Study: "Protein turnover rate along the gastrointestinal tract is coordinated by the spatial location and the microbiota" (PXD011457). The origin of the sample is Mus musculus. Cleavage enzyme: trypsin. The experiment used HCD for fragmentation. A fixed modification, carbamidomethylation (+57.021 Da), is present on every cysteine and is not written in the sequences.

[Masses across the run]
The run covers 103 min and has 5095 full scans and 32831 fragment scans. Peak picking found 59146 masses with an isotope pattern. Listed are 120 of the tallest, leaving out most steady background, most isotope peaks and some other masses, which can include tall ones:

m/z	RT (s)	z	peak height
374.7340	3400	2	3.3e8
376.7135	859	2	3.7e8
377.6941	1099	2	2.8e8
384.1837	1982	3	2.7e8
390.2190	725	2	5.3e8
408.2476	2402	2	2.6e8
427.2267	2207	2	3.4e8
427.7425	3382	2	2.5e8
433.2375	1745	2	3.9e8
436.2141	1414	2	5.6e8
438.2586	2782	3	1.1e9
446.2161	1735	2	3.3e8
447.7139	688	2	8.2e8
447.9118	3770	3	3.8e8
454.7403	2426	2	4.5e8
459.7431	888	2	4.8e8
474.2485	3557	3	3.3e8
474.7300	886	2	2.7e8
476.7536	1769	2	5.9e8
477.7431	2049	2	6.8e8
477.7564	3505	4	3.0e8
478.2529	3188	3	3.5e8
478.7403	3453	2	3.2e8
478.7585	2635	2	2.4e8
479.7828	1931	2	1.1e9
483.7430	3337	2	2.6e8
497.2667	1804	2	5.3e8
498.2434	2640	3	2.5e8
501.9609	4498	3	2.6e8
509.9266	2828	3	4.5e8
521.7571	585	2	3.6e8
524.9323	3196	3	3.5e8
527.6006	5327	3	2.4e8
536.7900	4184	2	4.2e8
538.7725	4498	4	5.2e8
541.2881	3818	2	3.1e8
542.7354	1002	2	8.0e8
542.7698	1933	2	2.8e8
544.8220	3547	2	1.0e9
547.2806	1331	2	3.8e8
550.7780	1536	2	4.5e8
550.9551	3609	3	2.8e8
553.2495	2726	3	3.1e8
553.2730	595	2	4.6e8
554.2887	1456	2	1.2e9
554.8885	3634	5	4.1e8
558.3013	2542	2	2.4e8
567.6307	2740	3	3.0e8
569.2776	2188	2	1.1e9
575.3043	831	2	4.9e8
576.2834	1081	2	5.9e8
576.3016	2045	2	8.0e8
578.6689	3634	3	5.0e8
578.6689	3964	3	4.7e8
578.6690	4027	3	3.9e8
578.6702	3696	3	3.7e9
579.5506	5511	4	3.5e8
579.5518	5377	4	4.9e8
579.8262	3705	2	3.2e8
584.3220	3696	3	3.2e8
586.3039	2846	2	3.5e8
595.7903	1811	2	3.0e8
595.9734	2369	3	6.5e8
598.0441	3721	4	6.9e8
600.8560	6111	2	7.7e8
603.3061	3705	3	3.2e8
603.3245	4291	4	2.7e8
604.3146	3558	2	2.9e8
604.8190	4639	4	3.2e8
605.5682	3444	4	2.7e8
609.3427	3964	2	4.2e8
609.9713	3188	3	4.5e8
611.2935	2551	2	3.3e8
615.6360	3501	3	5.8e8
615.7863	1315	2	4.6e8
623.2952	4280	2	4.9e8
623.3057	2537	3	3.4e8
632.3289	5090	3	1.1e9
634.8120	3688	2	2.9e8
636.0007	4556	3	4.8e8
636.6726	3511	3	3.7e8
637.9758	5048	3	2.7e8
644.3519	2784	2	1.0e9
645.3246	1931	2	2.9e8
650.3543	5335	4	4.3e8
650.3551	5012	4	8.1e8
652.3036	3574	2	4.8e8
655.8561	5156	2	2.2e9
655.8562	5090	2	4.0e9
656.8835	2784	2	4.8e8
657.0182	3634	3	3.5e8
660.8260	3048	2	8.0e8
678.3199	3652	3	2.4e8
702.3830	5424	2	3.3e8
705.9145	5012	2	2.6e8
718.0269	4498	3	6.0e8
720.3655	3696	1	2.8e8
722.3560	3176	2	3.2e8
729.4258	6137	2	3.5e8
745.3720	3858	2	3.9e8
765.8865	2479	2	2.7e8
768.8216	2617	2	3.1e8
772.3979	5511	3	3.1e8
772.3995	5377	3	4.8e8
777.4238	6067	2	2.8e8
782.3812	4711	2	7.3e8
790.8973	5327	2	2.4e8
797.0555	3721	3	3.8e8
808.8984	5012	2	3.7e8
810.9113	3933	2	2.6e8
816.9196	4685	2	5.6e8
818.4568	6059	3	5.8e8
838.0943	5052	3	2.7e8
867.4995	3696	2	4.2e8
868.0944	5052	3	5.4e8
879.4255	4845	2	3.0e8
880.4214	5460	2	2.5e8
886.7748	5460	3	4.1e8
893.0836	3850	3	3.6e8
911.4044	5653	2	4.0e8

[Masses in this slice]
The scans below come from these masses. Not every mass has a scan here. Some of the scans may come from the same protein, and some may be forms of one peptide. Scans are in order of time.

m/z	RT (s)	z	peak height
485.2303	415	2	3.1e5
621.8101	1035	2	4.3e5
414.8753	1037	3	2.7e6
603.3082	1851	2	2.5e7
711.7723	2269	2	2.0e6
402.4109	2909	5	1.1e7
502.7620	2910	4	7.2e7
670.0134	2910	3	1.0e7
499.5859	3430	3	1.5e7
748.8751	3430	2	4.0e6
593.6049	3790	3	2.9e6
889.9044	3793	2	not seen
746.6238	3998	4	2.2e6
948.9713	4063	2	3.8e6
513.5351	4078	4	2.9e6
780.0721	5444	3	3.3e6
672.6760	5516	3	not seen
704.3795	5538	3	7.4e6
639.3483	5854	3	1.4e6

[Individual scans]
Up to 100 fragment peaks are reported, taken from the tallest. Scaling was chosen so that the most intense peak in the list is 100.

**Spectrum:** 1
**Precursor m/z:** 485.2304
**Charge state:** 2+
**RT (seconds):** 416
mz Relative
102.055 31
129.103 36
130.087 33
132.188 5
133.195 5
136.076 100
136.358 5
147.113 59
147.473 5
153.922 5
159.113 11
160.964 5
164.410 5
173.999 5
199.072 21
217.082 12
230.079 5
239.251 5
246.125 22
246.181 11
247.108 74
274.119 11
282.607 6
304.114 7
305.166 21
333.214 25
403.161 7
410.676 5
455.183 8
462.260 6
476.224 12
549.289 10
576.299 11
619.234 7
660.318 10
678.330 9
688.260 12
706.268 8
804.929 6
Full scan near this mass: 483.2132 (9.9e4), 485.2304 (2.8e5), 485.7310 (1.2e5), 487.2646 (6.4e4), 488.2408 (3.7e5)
Assigned peaks: 147.11 is y1; 246.18 is y2; 333.21 is y3; 462.26 is y4; 549.29 is y5; 678.33 is y6; 129.10 is y1-H2O; 130.09 is y1-NH3; 660.32 is y6-H2O; 274.12 is b2-H2O; 403.16 is b3-H2O; 619.23 is b5-H2O; 706.27 is b6-H2O; 476.22 is precursor-H2O^2+; 199.07 is internal-ES-H2O; 217.08 is internal-ES; 304.11 is internal-SES; 102.06 is imm. E; 136.08 is imm. Y
Putative peptide: QYESESVK
Match probability: 0.99
Close rivals: none in contention
Source protein: Protein DOP1B (Dop1b, Q3UHQ6)

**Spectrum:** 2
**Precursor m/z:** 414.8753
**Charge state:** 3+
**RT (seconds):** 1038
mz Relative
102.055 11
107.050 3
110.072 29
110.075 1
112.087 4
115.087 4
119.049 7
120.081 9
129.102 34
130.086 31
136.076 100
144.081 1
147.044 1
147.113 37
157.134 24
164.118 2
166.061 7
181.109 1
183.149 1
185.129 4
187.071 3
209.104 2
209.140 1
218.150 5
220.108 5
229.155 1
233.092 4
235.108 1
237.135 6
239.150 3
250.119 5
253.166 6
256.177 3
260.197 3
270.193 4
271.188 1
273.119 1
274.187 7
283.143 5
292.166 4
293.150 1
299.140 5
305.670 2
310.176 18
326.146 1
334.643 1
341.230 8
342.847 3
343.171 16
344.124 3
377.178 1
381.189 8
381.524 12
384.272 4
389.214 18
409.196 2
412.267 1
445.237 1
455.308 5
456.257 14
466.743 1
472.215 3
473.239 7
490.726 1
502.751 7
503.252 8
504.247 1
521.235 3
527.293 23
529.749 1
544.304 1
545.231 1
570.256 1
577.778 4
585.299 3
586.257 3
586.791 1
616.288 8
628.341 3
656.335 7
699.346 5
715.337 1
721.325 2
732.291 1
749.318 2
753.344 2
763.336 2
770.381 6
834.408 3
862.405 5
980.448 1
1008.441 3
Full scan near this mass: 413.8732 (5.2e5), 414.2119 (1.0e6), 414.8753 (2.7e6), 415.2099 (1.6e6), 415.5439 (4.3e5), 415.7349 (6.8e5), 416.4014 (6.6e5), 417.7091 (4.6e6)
Assigned peaks: 147.11 is y1; 310.18 is y2; 473.24 is y3; 529.75 is y8^2+; 185.13 is b2; 341.23 is b3; 412.27 is b4; 527.29 is b5; 656.34 is b6; 770.38 is b7; 129.10 is y1-H2O; 130.09 is y1-NH3; 292.17 is y2-H2O; 293.15 is y2-NH3; 570.26 is y4-NH3; 521.24 is y8-NH3^2+; 577.78 is y9-NH3^2+; 377.18 is b7-NH3^2+; 157.13 is a2; 384.27 is a4; 628.34 is a6; 409.20 is precursor-NH3^3+; 187.07 is internal-AD; 270.19 is internal-LR; 343.17 is internal-RAD; 456.26 is internal-LRAD; 472.22 is internal-RADE; 102.06 is imm. E; 112.09 is imm. R-NH3; 136.08 is imm. Y
Putative peptide: ALRADENYYK
Match probability: 0.99
Close rivals: none in contention
Source protein: Tyrosine-protein kinase SYK (Syk, P48025)

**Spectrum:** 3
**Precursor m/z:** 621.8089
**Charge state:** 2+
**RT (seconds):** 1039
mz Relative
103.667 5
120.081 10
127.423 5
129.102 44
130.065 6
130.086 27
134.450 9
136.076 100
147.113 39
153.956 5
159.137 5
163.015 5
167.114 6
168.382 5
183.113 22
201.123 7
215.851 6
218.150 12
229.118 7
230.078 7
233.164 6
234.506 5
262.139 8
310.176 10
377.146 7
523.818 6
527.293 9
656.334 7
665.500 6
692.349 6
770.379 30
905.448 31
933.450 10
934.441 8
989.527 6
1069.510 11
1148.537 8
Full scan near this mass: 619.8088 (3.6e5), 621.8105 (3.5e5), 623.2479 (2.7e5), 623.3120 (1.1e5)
Same neutral mass as scan 2, in a different charge state and at about the same time. Recurring here: scan 2's b5, b6, b7, y1 and y2.
Assigned peaks: 147.11 is y1; 310.18 is y2; 527.29 is b5; 656.33 is b6; 770.38 is b7; 933.45 is b8; 129.10 is y1-H2O; 130.09 is y1-NH3; 905.45 is a8; 136.08 is imm. Y
Putative peptide: ALRADENYYK
Match probability: 0.99
Close rivals: none in contention
Source protein: Tyrosine-protein kinase SYK (Syk, P48025)

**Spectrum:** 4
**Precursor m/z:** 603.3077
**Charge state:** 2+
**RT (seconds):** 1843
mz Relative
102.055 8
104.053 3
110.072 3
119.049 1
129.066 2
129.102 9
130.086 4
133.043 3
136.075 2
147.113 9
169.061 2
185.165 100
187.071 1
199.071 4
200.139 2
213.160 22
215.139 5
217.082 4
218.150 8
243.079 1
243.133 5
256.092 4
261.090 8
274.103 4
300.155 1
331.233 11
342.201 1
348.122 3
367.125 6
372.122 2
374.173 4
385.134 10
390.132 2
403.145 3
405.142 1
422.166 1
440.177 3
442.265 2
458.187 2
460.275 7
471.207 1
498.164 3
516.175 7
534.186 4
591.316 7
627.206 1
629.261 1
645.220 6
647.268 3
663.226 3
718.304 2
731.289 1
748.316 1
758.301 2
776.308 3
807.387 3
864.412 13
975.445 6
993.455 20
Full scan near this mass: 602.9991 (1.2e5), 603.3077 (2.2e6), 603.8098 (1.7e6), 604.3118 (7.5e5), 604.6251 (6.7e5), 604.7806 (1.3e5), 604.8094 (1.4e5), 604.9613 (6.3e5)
Assigned peaks: 147.11 is y1; 218.15 is y2; 331.23 is y3; 460.28 is y4; 591.32 is y5; 807.39 is y7; 864.41 is y8; 993.46 is y9; 213.16 is b2; 342.20 is b3; 129.10 is y1-H2O; 130.09 is y1-NH3; 200.14 is y2-H2O; 442.27 is y4-H2O; 975.45 is y9-H2O; 185.17 is a2; 169.06 is internal-EG-H2O; 187.07 is internal-EG; 199.07 is internal-SE-H2O; 215.14 is internal-IE-CO; 217.08 is internal-SE; 243.08 is internal-EM-H2O; 243.13 is internal-IE; 256.09 is internal-EGS-H2O; 261.09 is internal-EM; 274.10 is internal-EGS; 300.16 is internal-IEG; 348.12 is internal-SEM; 372.12 is internal-EME-H2O; 374.17 is internal-MEL; 390.13 is internal-EME; 403.15 is internal-EGSE; 405.14 is internal-GSEM; 102.06 is imm. E; 104.05 is imm. M
Putative peptide: VIEGSEMELAK
Match probability: 0.99
Close rivals: none in contention
Source protein: Nuclear mitotic apparatus protein 1 (Numa1, E9Q7G0)

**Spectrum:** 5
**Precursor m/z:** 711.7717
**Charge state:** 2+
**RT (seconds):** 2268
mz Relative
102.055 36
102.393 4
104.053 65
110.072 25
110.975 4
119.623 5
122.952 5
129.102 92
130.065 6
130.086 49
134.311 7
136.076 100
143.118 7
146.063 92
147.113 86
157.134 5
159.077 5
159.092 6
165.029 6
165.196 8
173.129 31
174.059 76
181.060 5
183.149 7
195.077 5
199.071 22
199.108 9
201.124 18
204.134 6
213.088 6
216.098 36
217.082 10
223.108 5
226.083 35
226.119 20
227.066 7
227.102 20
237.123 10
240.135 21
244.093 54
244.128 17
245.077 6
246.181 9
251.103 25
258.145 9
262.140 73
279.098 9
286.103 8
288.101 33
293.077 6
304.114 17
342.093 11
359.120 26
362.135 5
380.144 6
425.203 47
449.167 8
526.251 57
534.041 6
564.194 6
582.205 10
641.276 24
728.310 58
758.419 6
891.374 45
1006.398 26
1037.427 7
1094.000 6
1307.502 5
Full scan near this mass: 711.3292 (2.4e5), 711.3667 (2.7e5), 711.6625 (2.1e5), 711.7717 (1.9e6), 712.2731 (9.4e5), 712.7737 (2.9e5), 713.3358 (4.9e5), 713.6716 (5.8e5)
Assigned peaks: 147.11 is y1; 262.14 is y2; 425.20 is y3; 526.25 is y4; 641.28 is y5; 728.31 is y6; 891.37 is y7; 1006.40 is y8; 174.06 is b1; 288.10 is b2; 129.10 is y1-H2O; 130.09 is y1-NH3; 244.13 is y2-H2O; 146.06 is a1; 199.07 is internal-DT-H2O; 216.10 is internal-NE-CO; 217.08 is internal-DT; 223.11 is internal-YS-CO; 226.08 is internal-NE-H2O; 227.07 is internal-ED-H2O; 244.09 is internal-NE; 245.08 is internal-ED; 251.10 is internal-YS; 279.10 is internal-DY; 286.10 is internal-SDT-H2O; 304.11 is internal-SDT; 359.12 is internal-NED; 362.14 is internal-DTY-H2O; 380.14 is internal-DTY; 102.06 is imm. E; 104.05 is imm. M; 136.08 is imm. Y
Putative peptide: [+42.0106]-MNEDYSDTYDK
Match probability: 0.99
Close rivals: none in contention
Source protein: Chloride intracellular channel protein (Clic5, A0A668KLB7)

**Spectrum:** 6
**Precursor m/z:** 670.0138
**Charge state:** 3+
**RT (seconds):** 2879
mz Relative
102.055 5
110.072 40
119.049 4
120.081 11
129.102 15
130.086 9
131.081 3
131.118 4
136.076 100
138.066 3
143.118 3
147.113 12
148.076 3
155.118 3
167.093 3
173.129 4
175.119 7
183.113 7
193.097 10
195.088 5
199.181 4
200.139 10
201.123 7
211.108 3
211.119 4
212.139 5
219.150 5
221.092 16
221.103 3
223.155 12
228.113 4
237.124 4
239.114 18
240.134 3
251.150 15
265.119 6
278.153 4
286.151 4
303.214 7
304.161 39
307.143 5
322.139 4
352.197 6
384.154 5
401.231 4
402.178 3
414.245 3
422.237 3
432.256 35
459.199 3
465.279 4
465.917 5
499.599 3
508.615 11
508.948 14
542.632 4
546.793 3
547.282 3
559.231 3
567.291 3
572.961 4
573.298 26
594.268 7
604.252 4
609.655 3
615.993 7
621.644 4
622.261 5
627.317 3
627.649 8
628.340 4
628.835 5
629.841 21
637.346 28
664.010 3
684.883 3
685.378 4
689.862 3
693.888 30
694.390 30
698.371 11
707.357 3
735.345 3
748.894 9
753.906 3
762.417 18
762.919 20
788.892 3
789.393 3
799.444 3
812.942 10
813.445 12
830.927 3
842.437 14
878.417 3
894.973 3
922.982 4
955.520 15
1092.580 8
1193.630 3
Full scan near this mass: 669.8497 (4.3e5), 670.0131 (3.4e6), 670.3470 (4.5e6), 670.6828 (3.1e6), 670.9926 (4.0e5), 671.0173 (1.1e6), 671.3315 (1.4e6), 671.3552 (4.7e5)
Assigned peaks: 147.11 is y1; 303.21 is y2; 432.26 is y3; 547.28 is y4; 352.20 is y5^2+; 465.28 is y7^2+; 637.35 is y11^2+; 693.89 is y12^2+; 762.42 is y13^2+; 812.94 is y14^2+; 922.98 is y16^2+; 221.09 is b2; 384.15 is b3; 622.26 is b5; 735.35 is b6; 788.89 is b14^2+; 129.10 is y1-H2O; 130.09 is y1-NH3; 414.25 is y3-H2O; 685.38 is y5-H2O; 799.44 is y6-NH3; 628.34 is y11-H2O^2+; 628.84 is y11-NH3^2+; 684.88 is y12-H2O^2+; 753.91 is y13-NH3^2+; 604.25 is b5-H2O; 193.10 is a2; 594.27 is a5; 664.01 is precursor-H2O^3+; 173.13 is internal-LS-CO; 183.11 is internal-LS-H2O; 201.12 is internal-LS; 211.12 is internal-TH-CO; 221.10 is internal-TH-H2O; 223.16 is internal-HL-CO; 237.12 is internal-YT-CO; 239.11 is internal-TH; 251.15 is internal-HL; 265.12 is internal-YT; 286.15 is internal-ER; 322.14 is internal-GYT; 402.18 is internal-YTH; 459.20 is internal-GYTH; 102.06 is imm. E; 110.07 is imm. H; 136.08 is imm. Y; 694.39 is y12^2+ isotope; 762.92 is y13^2+ isotope; 789.39 is b14^2+ isotope; 813.45 is y14^2+ isotope
Putative peptide: YGYTHLSAGELLRDERK
Match probability: 0.99
Close rivals: none in contention
Source protein: UMP-CMP kinase (Cmpk1, Q9DBP5)

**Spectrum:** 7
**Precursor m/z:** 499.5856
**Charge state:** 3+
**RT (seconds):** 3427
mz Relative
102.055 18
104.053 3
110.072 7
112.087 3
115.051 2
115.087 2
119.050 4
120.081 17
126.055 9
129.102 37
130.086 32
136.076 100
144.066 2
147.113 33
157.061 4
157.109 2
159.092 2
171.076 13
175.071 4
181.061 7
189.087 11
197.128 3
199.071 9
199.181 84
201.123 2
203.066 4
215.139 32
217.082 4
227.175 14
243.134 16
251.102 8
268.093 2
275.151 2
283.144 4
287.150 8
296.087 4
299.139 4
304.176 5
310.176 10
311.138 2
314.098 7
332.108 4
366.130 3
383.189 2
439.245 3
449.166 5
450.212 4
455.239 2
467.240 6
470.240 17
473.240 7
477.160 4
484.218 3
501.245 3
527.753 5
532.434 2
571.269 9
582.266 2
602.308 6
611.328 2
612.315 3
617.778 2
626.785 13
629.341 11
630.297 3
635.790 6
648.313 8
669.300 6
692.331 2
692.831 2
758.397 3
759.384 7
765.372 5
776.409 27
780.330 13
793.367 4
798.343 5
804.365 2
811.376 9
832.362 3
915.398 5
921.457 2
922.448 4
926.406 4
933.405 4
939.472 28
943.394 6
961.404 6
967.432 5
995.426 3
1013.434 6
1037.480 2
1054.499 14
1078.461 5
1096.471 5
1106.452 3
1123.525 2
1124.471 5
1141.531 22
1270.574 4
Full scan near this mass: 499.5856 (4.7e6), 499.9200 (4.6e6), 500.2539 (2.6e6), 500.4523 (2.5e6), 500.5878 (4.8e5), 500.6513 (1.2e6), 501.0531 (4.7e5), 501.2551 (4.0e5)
Assigned peaks: 147.11 is y1; 310.18 is y2; 473.24 is y3; 629.34 is y4; 776.41 is y5; 939.47 is y6; 470.24 is y6^2+; 1054.50 is y7; 527.75 is y7^2+; 1141.53 is y8; 571.27 is y8^2+; 1270.57 is y9; 635.79 is y9^2+; 692.33 is y10^2+; 227.18 is b2; 129.10 is y1-H2O; 130.09 is y1-NH3; 611.33 is y4-H2O; 612.32 is y4-NH3; 759.38 is y5-NH3; 922.45 is y6-NH3; 1037.48 is y7-NH3; 1123.53 is y8-H2O; 626.79 is y9-H2O^2+; 199.18 is a2; 175.07 is internal-SD-CO; 189.09 is internal-ES-CO; 199.07 is internal-ES-H2O; 203.07 is internal-SD; 215.14 is internal-LE-CO; 217.08 is internal-ES; 243.13 is internal-LE; 283.14 is internal-YF-CO; 304.18 is internal-FR; 311.14 is internal-YF; 314.10 is internal-ESD-H2O; 332.11 is internal-ESD; 366.13 is internal-SDY; 467.24 is internal-YFR; 582.27 is internal-DYFR; 102.06 is imm. E; 112.09 is imm. R-NH3; 120.08 is imm. F; 136.08 is imm. Y; 692.83 is y10^2+ isotope
Putative peptide: LLESDYFRYYK
Match probability: 0.99
Close rivals: none in contention
Source protein: ERO1-like protein alpha (Ero1a, Q8R180)

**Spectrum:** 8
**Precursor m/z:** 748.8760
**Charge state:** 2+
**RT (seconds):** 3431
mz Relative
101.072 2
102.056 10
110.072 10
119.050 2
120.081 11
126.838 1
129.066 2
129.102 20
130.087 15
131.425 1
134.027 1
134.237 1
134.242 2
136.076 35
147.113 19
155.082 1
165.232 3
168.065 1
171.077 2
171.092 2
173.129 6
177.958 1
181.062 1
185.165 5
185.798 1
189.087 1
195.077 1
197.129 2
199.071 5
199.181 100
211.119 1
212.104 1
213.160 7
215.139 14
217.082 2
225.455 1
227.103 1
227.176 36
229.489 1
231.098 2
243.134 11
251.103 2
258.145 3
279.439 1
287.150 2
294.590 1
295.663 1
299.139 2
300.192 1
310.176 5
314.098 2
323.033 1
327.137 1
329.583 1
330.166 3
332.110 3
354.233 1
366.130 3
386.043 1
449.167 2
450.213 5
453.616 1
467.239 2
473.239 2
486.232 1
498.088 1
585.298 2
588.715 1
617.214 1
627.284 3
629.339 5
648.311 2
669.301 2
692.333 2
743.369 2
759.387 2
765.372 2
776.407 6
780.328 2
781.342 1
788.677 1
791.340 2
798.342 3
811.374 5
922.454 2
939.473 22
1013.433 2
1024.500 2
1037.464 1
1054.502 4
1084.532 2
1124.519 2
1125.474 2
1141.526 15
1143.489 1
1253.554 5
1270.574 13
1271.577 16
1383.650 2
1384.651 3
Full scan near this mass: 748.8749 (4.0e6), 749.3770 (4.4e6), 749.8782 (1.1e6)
Same neutral mass as scan 7, in a different charge state and at about the same time. The peaks in common include that scan's y3, y4, y5, y6, y7, y8, y9 and y10^2+.
Assigned peaks: 147.11 is y1; 310.18 is y2; 473.24 is y3; 629.34 is y4; 776.41 is y5; 939.47 is y6; 1054.50 is y7; 1141.53 is y8; 1270.57 is y9; 1383.65 is y10; 692.33 is y10^2+; 227.18 is b2; 1024.50 is b8; 129.10 is y1-H2O; 130.09 is y1-NH3; 759.39 is y5-NH3; 922.45 is y6-NH3; 1037.46 is y7-NH3; 1253.55 is y9-NH3; 627.28 is y9-NH3^2+; 199.18 is a2; 189.09 is internal-ES-CO; 199.07 is internal-ES-H2O; 215.14 is internal-LE-CO; 217.08 is internal-ES; 243.13 is internal-LE; 314.10 is internal-ESD-H2O; 330.17 is internal-LES; 332.11 is internal-ESD; 366.13 is internal-SDY; 467.24 is internal-YFR; 102.06 is imm. E; 120.08 is imm. F; 136.08 is imm. Y; 1271.58 is y9 isotope; 1384.65 is y10 isotope
Putative peptide: LLESDYFRYYK
Match probability: 0.99
Close rivals: none in contention
Source protein: ERO1-like protein alpha (Ero1a, Q8R180)

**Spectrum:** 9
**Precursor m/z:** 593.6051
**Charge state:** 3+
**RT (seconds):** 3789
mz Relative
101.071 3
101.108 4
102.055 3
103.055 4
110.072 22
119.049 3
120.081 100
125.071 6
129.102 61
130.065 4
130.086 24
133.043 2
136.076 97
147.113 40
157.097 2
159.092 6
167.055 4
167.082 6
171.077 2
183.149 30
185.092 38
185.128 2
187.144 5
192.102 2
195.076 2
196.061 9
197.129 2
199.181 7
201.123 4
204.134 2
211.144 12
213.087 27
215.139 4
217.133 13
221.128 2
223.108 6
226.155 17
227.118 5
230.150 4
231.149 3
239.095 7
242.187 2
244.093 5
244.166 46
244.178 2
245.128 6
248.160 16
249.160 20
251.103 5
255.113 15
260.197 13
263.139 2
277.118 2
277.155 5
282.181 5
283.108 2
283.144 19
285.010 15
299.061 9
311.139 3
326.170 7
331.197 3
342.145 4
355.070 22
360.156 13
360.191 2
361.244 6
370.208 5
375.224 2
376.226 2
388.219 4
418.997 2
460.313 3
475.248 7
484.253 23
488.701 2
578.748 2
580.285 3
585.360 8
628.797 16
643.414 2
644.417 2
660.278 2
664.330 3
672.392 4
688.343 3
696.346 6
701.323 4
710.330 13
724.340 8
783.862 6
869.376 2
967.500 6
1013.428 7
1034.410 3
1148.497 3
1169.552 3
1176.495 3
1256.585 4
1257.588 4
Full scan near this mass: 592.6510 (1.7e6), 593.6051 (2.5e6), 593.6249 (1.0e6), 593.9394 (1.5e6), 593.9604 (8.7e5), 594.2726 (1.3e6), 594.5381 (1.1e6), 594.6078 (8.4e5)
Assigned peaks: 147.11 is y1; 244.17 is y2; 331.20 is y3; 388.22 is y4; 664.33 is y6; 967.50 is y8; 484.25 is y8^2+; 1169.55 is y10; 1256.59 is y11; 628.80 is y11^2+; 710.33 is y12^2+; 783.86 is y13^2+; 213.09 is b2; 360.16 is b3; 129.10 is y1-H2O; 130.09 is y1-NH3; 226.16 is y2-H2O; 157.10 is y3-H2O^2+; 370.21 is y4-H2O; 475.25 is y8-H2O^2+; 701.32 is y12-H2O^2+; 195.08 is b2-H2O; 342.15 is b3-H2O; 185.09 is a2; 217.13 is internal-PF-CO; 223.11 is internal-YS-CO; 245.13 is internal-PF; 251.10 is internal-YS; 277.12 is internal-FE; 283.14 is internal-FY-CO; 311.14 is internal-FY; 580.29 is internal-FRFE; 101.11 is imm. K; 102.06 is imm. E; 120.08 is imm. F; 136.08 is imm. Y; 1257.59 is y11 isotope
Putative peptide: DPFYSSDFRFEGSPK
Match probability: 0.99
Close rivals: none in contention
Source protein: Calmin (Clmn, Q8C5W0)

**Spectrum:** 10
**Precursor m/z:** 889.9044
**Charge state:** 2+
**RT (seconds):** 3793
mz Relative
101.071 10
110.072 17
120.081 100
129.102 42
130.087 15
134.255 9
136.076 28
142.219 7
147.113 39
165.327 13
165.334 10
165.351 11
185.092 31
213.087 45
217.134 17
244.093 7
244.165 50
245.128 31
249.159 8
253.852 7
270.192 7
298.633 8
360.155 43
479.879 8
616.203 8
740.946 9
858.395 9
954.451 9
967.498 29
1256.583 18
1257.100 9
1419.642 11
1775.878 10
The same neutral mass as scan 9, at another charge and at about the same time. Shared peaks include that scan's b2, b3, y1, y2, y8 and y11.
Assigned peaks: 147.11 is y1; 244.17 is y2; 967.50 is y8; 1256.58 is y11; 1419.64 is y12; 213.09 is b2; 360.16 is b3; 129.10 is y1-H2O; 130.09 is y1-NH3; 185.09 is a2; 217.13 is internal-PF-CO; 245.13 is internal-PF; 120.08 is imm. F; 136.08 is imm. Y
Putative peptide: DPFYSSDFRFEGSPK
Match probability: 0.90
Close rivals: none in contention
Source protein: Calmin (Clmn, Q8C5W0)

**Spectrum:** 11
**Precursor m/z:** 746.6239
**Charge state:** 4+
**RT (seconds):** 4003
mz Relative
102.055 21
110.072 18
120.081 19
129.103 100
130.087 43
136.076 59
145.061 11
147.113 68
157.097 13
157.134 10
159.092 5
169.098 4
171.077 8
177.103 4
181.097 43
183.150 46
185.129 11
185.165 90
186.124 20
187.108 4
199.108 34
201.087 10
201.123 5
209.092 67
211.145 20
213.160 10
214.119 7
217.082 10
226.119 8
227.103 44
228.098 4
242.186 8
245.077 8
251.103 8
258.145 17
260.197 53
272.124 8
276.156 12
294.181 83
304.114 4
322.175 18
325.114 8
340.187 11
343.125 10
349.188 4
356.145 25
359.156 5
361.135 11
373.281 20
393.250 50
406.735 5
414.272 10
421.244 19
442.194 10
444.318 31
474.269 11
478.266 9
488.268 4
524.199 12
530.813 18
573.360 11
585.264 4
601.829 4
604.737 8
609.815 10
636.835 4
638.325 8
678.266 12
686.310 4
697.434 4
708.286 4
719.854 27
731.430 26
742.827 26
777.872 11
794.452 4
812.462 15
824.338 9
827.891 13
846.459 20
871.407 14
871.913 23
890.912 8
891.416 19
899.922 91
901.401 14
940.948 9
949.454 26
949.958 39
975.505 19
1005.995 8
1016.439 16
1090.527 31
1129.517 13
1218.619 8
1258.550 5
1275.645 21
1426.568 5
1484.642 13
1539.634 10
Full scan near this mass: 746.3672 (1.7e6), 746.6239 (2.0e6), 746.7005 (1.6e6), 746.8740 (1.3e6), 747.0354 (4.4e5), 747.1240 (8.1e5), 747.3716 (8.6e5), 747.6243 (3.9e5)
Assigned peaks: 147.11 is y1; 276.16 is y2; 585.26 is y5; 686.31 is y6; 901.40 is y8; 1016.44 is y9; 1129.52 is y10; 1258.55 is y11; 1484.64 is y13; 742.83 is y13^2+; 891.42 is y16^2+; 185.13 is b2; 697.43 is b6; 812.46 is b7; 406.74 is b7^2+; 488.27 is b8^2+; 601.83 is b10^2+; 129.10 is y1-H2O; 130.09 is y1-NH3; 258.15 is y2-H2O; 442.19 is y8-H2O^2+; 794.45 is b7-H2O; 636.84 is b11-NH3^2+; 157.13 is a2; 322.18 is internal-LPE-H2O; 340.19 is internal-LPE; 356.15 is internal-PEE; 102.06 is imm. E; 110.07 is imm. H; 136.08 is imm. Y
Putative peptide: ALRKLDDYLNSPLPEEIDTNTHGDEK
Match probability: 0.99
Close rivals: none in contention
Source protein: Chloride intracellular channel protein (Clic5, A0A668KLB7)

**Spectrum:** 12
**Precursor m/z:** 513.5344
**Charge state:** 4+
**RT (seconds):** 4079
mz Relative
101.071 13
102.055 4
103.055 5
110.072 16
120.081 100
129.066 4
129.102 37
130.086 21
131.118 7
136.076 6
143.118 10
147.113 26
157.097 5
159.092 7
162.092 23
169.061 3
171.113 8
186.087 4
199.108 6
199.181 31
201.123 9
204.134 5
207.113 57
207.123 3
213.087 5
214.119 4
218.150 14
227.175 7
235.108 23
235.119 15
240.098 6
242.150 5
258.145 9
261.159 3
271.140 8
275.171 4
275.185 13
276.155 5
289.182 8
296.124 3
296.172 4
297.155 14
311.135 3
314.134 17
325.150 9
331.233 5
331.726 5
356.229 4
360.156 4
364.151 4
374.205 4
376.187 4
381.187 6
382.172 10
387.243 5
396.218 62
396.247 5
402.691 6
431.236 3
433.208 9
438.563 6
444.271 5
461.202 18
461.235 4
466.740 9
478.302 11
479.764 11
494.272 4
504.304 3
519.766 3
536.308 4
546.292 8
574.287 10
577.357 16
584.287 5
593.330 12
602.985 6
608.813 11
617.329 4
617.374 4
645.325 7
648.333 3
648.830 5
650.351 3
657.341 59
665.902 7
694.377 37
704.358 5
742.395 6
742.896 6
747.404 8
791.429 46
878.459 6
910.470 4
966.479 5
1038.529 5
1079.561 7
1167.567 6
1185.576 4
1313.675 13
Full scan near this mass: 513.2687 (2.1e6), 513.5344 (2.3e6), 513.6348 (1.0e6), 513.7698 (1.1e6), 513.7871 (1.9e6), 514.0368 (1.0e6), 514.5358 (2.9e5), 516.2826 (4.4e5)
Assigned peaks: 147.11 is y1; 276.16 is y2; 461.24 is y4; 966.48 is y7; 1079.56 is y8; 608.81 is y9^2+; 1313.68 is y10; 657.34 is y10^2+; 438.56 is y10^3+; 742.40 is y12^2+; 227.18 is b2; 129.10 is y1-H2O; 130.09 is y1-NH3; 258.15 is y2-H2O; 648.33 is y10-H2O^2+; 648.83 is y10-NH3^2+; 199.18 is a2; 214.12 is internal-GGV; 271.14 is internal-GGVG; 504.30 is internal-PHIR; 593.33 is internal-HIRW; 101.07 is imm. Q; 102.06 is imm. E; 110.07 is imm. H; 136.08 is imm. Y; 159.09 is imm. W; 742.90 is y12^2+ isotope
Putative peptide: ILQGGVGIPHIRWYGQEK
Match probability: 0.99
Close rivals: none in contention
Source protein: Casein kinase I isoform alpha (Csnk1a1, Q8BK63)
Probable second peptide in the scan: GIRIHLTPDFLAGK, 3+, precursor 513.30. Ions: 171.11 is b2; 204.13 is y2; 275.17 is y3; 577.36 is b5; 650.35 is y6; 747.40 is y7

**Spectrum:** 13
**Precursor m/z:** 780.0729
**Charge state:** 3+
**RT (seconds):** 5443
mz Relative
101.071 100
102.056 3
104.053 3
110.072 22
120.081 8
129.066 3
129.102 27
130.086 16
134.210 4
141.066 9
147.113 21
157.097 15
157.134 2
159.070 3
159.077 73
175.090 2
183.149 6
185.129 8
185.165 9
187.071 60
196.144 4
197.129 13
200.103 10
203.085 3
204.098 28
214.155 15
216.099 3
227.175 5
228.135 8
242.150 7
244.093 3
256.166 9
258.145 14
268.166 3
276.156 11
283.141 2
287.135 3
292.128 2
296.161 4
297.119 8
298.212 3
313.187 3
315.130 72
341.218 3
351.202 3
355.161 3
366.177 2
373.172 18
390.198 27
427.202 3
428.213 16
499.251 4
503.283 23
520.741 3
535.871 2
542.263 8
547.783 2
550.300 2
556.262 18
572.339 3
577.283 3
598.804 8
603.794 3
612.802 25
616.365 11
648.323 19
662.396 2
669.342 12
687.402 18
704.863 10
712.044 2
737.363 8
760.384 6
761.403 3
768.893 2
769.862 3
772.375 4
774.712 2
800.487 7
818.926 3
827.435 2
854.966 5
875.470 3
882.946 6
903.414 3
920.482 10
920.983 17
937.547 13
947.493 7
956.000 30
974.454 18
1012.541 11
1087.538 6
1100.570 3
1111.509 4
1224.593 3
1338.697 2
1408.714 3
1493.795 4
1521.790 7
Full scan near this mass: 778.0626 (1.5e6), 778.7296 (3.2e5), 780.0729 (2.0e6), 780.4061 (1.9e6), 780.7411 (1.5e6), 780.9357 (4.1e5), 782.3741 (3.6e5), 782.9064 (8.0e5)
Assigned peaks: 147.11 is y1; 276.16 is y2; 390.20 is y3; 503.28 is y4; 616.37 is y5; 687.40 is y6; 800.49 is y7; 937.55 is y8; 854.97 is y14^2+; 920.48 is y15^2+; 956.00 is y16^2+; 1012.54 is y17^2+; 187.07 is b2; 315.13 is b3; 428.21 is b4; 499.25 is b5; 769.86 is b13^2+; 129.10 is y1-H2O; 130.09 is y1-NH3; 258.15 is y2-H2O; 373.17 is y3-NH3; 947.49 is y16-NH3^2+; 297.12 is b3-H2O; 1087.54 is b19-H2O^2+; 159.08 is a2; 287.14 is a3; 157.13 is internal-IA-CO; 175.09 is internal-AM-CO; 185.13 is internal-IA; 200.10 is internal-AQ; 203.09 is internal-AM; 214.16 is internal-QI-CO; 216.10 is internal-NE-CO; 227.18 is internal-LL; 228.14 is internal-LN; 242.15 is internal-QI; 244.09 is internal-NE; 298.21 is internal-LAL; 313.19 is internal-AQI; 341.22 is internal-LLN; 366.18 is internal-IDH; 101.07 is imm. Q; 102.06 is imm. E; 104.05 is imm. M; 110.07 is imm. H; 920.98 is y15^2+ isotope
Putative peptide: DAQIAMMQQRIDHLALLNEK
Match probability: 0.99
Close rivals: none in contention
Source protein: Nuclear mitotic apparatus protein 1 (Numa1, E9Q7G0)

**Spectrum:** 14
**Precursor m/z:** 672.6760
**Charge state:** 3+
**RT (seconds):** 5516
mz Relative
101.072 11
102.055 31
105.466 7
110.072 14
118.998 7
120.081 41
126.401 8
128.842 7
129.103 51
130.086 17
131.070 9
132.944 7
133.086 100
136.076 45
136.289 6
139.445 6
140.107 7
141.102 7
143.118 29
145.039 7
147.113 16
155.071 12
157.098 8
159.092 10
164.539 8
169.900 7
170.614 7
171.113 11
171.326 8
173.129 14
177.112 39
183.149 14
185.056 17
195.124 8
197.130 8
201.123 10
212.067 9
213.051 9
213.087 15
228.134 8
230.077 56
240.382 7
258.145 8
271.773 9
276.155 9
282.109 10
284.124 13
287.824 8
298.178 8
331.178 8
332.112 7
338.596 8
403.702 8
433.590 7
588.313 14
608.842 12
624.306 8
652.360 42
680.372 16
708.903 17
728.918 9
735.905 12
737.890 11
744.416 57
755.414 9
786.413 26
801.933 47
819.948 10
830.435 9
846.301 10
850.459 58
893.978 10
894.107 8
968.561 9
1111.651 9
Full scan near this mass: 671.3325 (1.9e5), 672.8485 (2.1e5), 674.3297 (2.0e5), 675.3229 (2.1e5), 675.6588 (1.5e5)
Assigned peaks: 147.11 is y1; 608.84 is y9^2+; 652.36 is y10^2+; 708.90 is y11^2+; 744.42 is y12^2+; 801.93 is y13^2+; 850.46 is y14^2+; 893.98 is y15^2+; 230.08 is b2; 129.10 is y1-H2O; 130.09 is y1-NH3; 735.91 is y12-NH3^2+; 212.07 is b2-H2O; 213.05 is b2-NH3; 284.12 is internal-PDA; 102.06 is imm. E; 159.09 is imm. W
Putative peptide: DNSPDALSSWEELLRRK
Match probability: 0.99
Close rivals: none in contention
Source protein: Pre-B-cell leukemia transcription factor-interacting protein 1 (Pbxip1, Q3TVI8)

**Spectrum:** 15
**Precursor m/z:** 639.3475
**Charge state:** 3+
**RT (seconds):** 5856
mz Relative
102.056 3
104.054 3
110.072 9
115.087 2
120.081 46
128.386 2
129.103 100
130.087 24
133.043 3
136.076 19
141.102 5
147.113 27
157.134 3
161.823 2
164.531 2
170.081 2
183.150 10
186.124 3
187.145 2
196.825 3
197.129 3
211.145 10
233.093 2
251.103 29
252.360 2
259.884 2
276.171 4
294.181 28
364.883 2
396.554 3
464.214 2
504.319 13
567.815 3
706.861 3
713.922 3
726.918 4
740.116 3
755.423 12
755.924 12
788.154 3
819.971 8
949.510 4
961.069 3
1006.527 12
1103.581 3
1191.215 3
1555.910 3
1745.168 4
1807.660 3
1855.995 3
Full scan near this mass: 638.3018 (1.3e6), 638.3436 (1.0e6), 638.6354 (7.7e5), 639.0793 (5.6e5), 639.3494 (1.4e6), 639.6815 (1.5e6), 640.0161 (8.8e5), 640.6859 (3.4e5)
Assigned peaks: 147.11 is y1; 294.18 is y2; 504.32 is y4; 726.92 is y12^2+; 755.42 is y13^2+; 464.21 is b4; 706.86 is b12^2+; 129.10 is y1-H2O; 130.09 is y1-NH3; 276.17 is y2-H2O; 251.10 is a2; 183.15 is internal-PL-CO; 186.12 is internal-KG; 211.15 is internal-PL; 102.06 is imm. E; 120.08 is imm. F; 136.08 is imm. Y; 755.92 is y13^2+ isotope
Putative peptide: DYKGPNPRELLEPLFK
Match probability: 0.90
Close rivals: none in contention
Source protein: Endoplasmic reticulum lectin 1 (Erlec1, Q8VEH8)

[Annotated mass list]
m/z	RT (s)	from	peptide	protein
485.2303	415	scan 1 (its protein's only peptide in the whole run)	QYESESVK	Dop1b (rests on one peptide)
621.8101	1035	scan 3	ALRADENYYK	Syk
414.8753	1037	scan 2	ALRADENYYK	Syk
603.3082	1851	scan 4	VIEGSEMELAK	Numa1
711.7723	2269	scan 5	[+42.0106]-MNEDYSDTYDK	Clic5
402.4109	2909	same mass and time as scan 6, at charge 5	YGYTHLSAGELLRDERK	Cmpk1
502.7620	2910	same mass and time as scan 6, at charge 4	YGYTHLSAGELLRDERK	Cmpk1
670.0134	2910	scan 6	YGYTHLSAGELLRDERK	Cmpk1
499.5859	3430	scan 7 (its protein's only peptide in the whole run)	LLESDYFRYYK	Ero1a (rests on one peptide)
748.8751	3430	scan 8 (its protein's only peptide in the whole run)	LLESDYFRYYK	Ero1a (rests on one peptide)
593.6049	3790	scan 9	DPFYSSDFRFEGSPK	Clmn
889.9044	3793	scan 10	DPFYSSDFRFEGSPK	Clmn
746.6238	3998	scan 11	ALRKLDDYLNSPLPEEIDTNTHGDEK	Clic5
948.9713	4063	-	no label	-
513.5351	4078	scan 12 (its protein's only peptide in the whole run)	ILQGGVGIPHIRWYGQEK	Csnk1a1 (rests on one peptide)
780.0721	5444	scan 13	DAQIAMMQQRIDHLALLNEK	Numa1
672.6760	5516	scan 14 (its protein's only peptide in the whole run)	DNSPDALSSWEELLRRK	Pbxip1 (rests on one peptide)
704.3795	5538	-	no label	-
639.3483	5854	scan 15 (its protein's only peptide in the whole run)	DYKGPNPRELLEPLFK	Erlec1 (rests on one peptide)

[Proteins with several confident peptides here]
- Scans 4 and 13: 2 peptides of Nuclear mitotic apparatus protein 1 (Numa1, E9Q7G0). These scans cover residues 87-97 and 246-265 of its 2094 residues.
- Scans 5 and 11: 2 peptides of Chloride intracellular channel protein (Clic5, A0A668KLB7). These scans cover residues 1-11 and 378-403 of its 485 residues.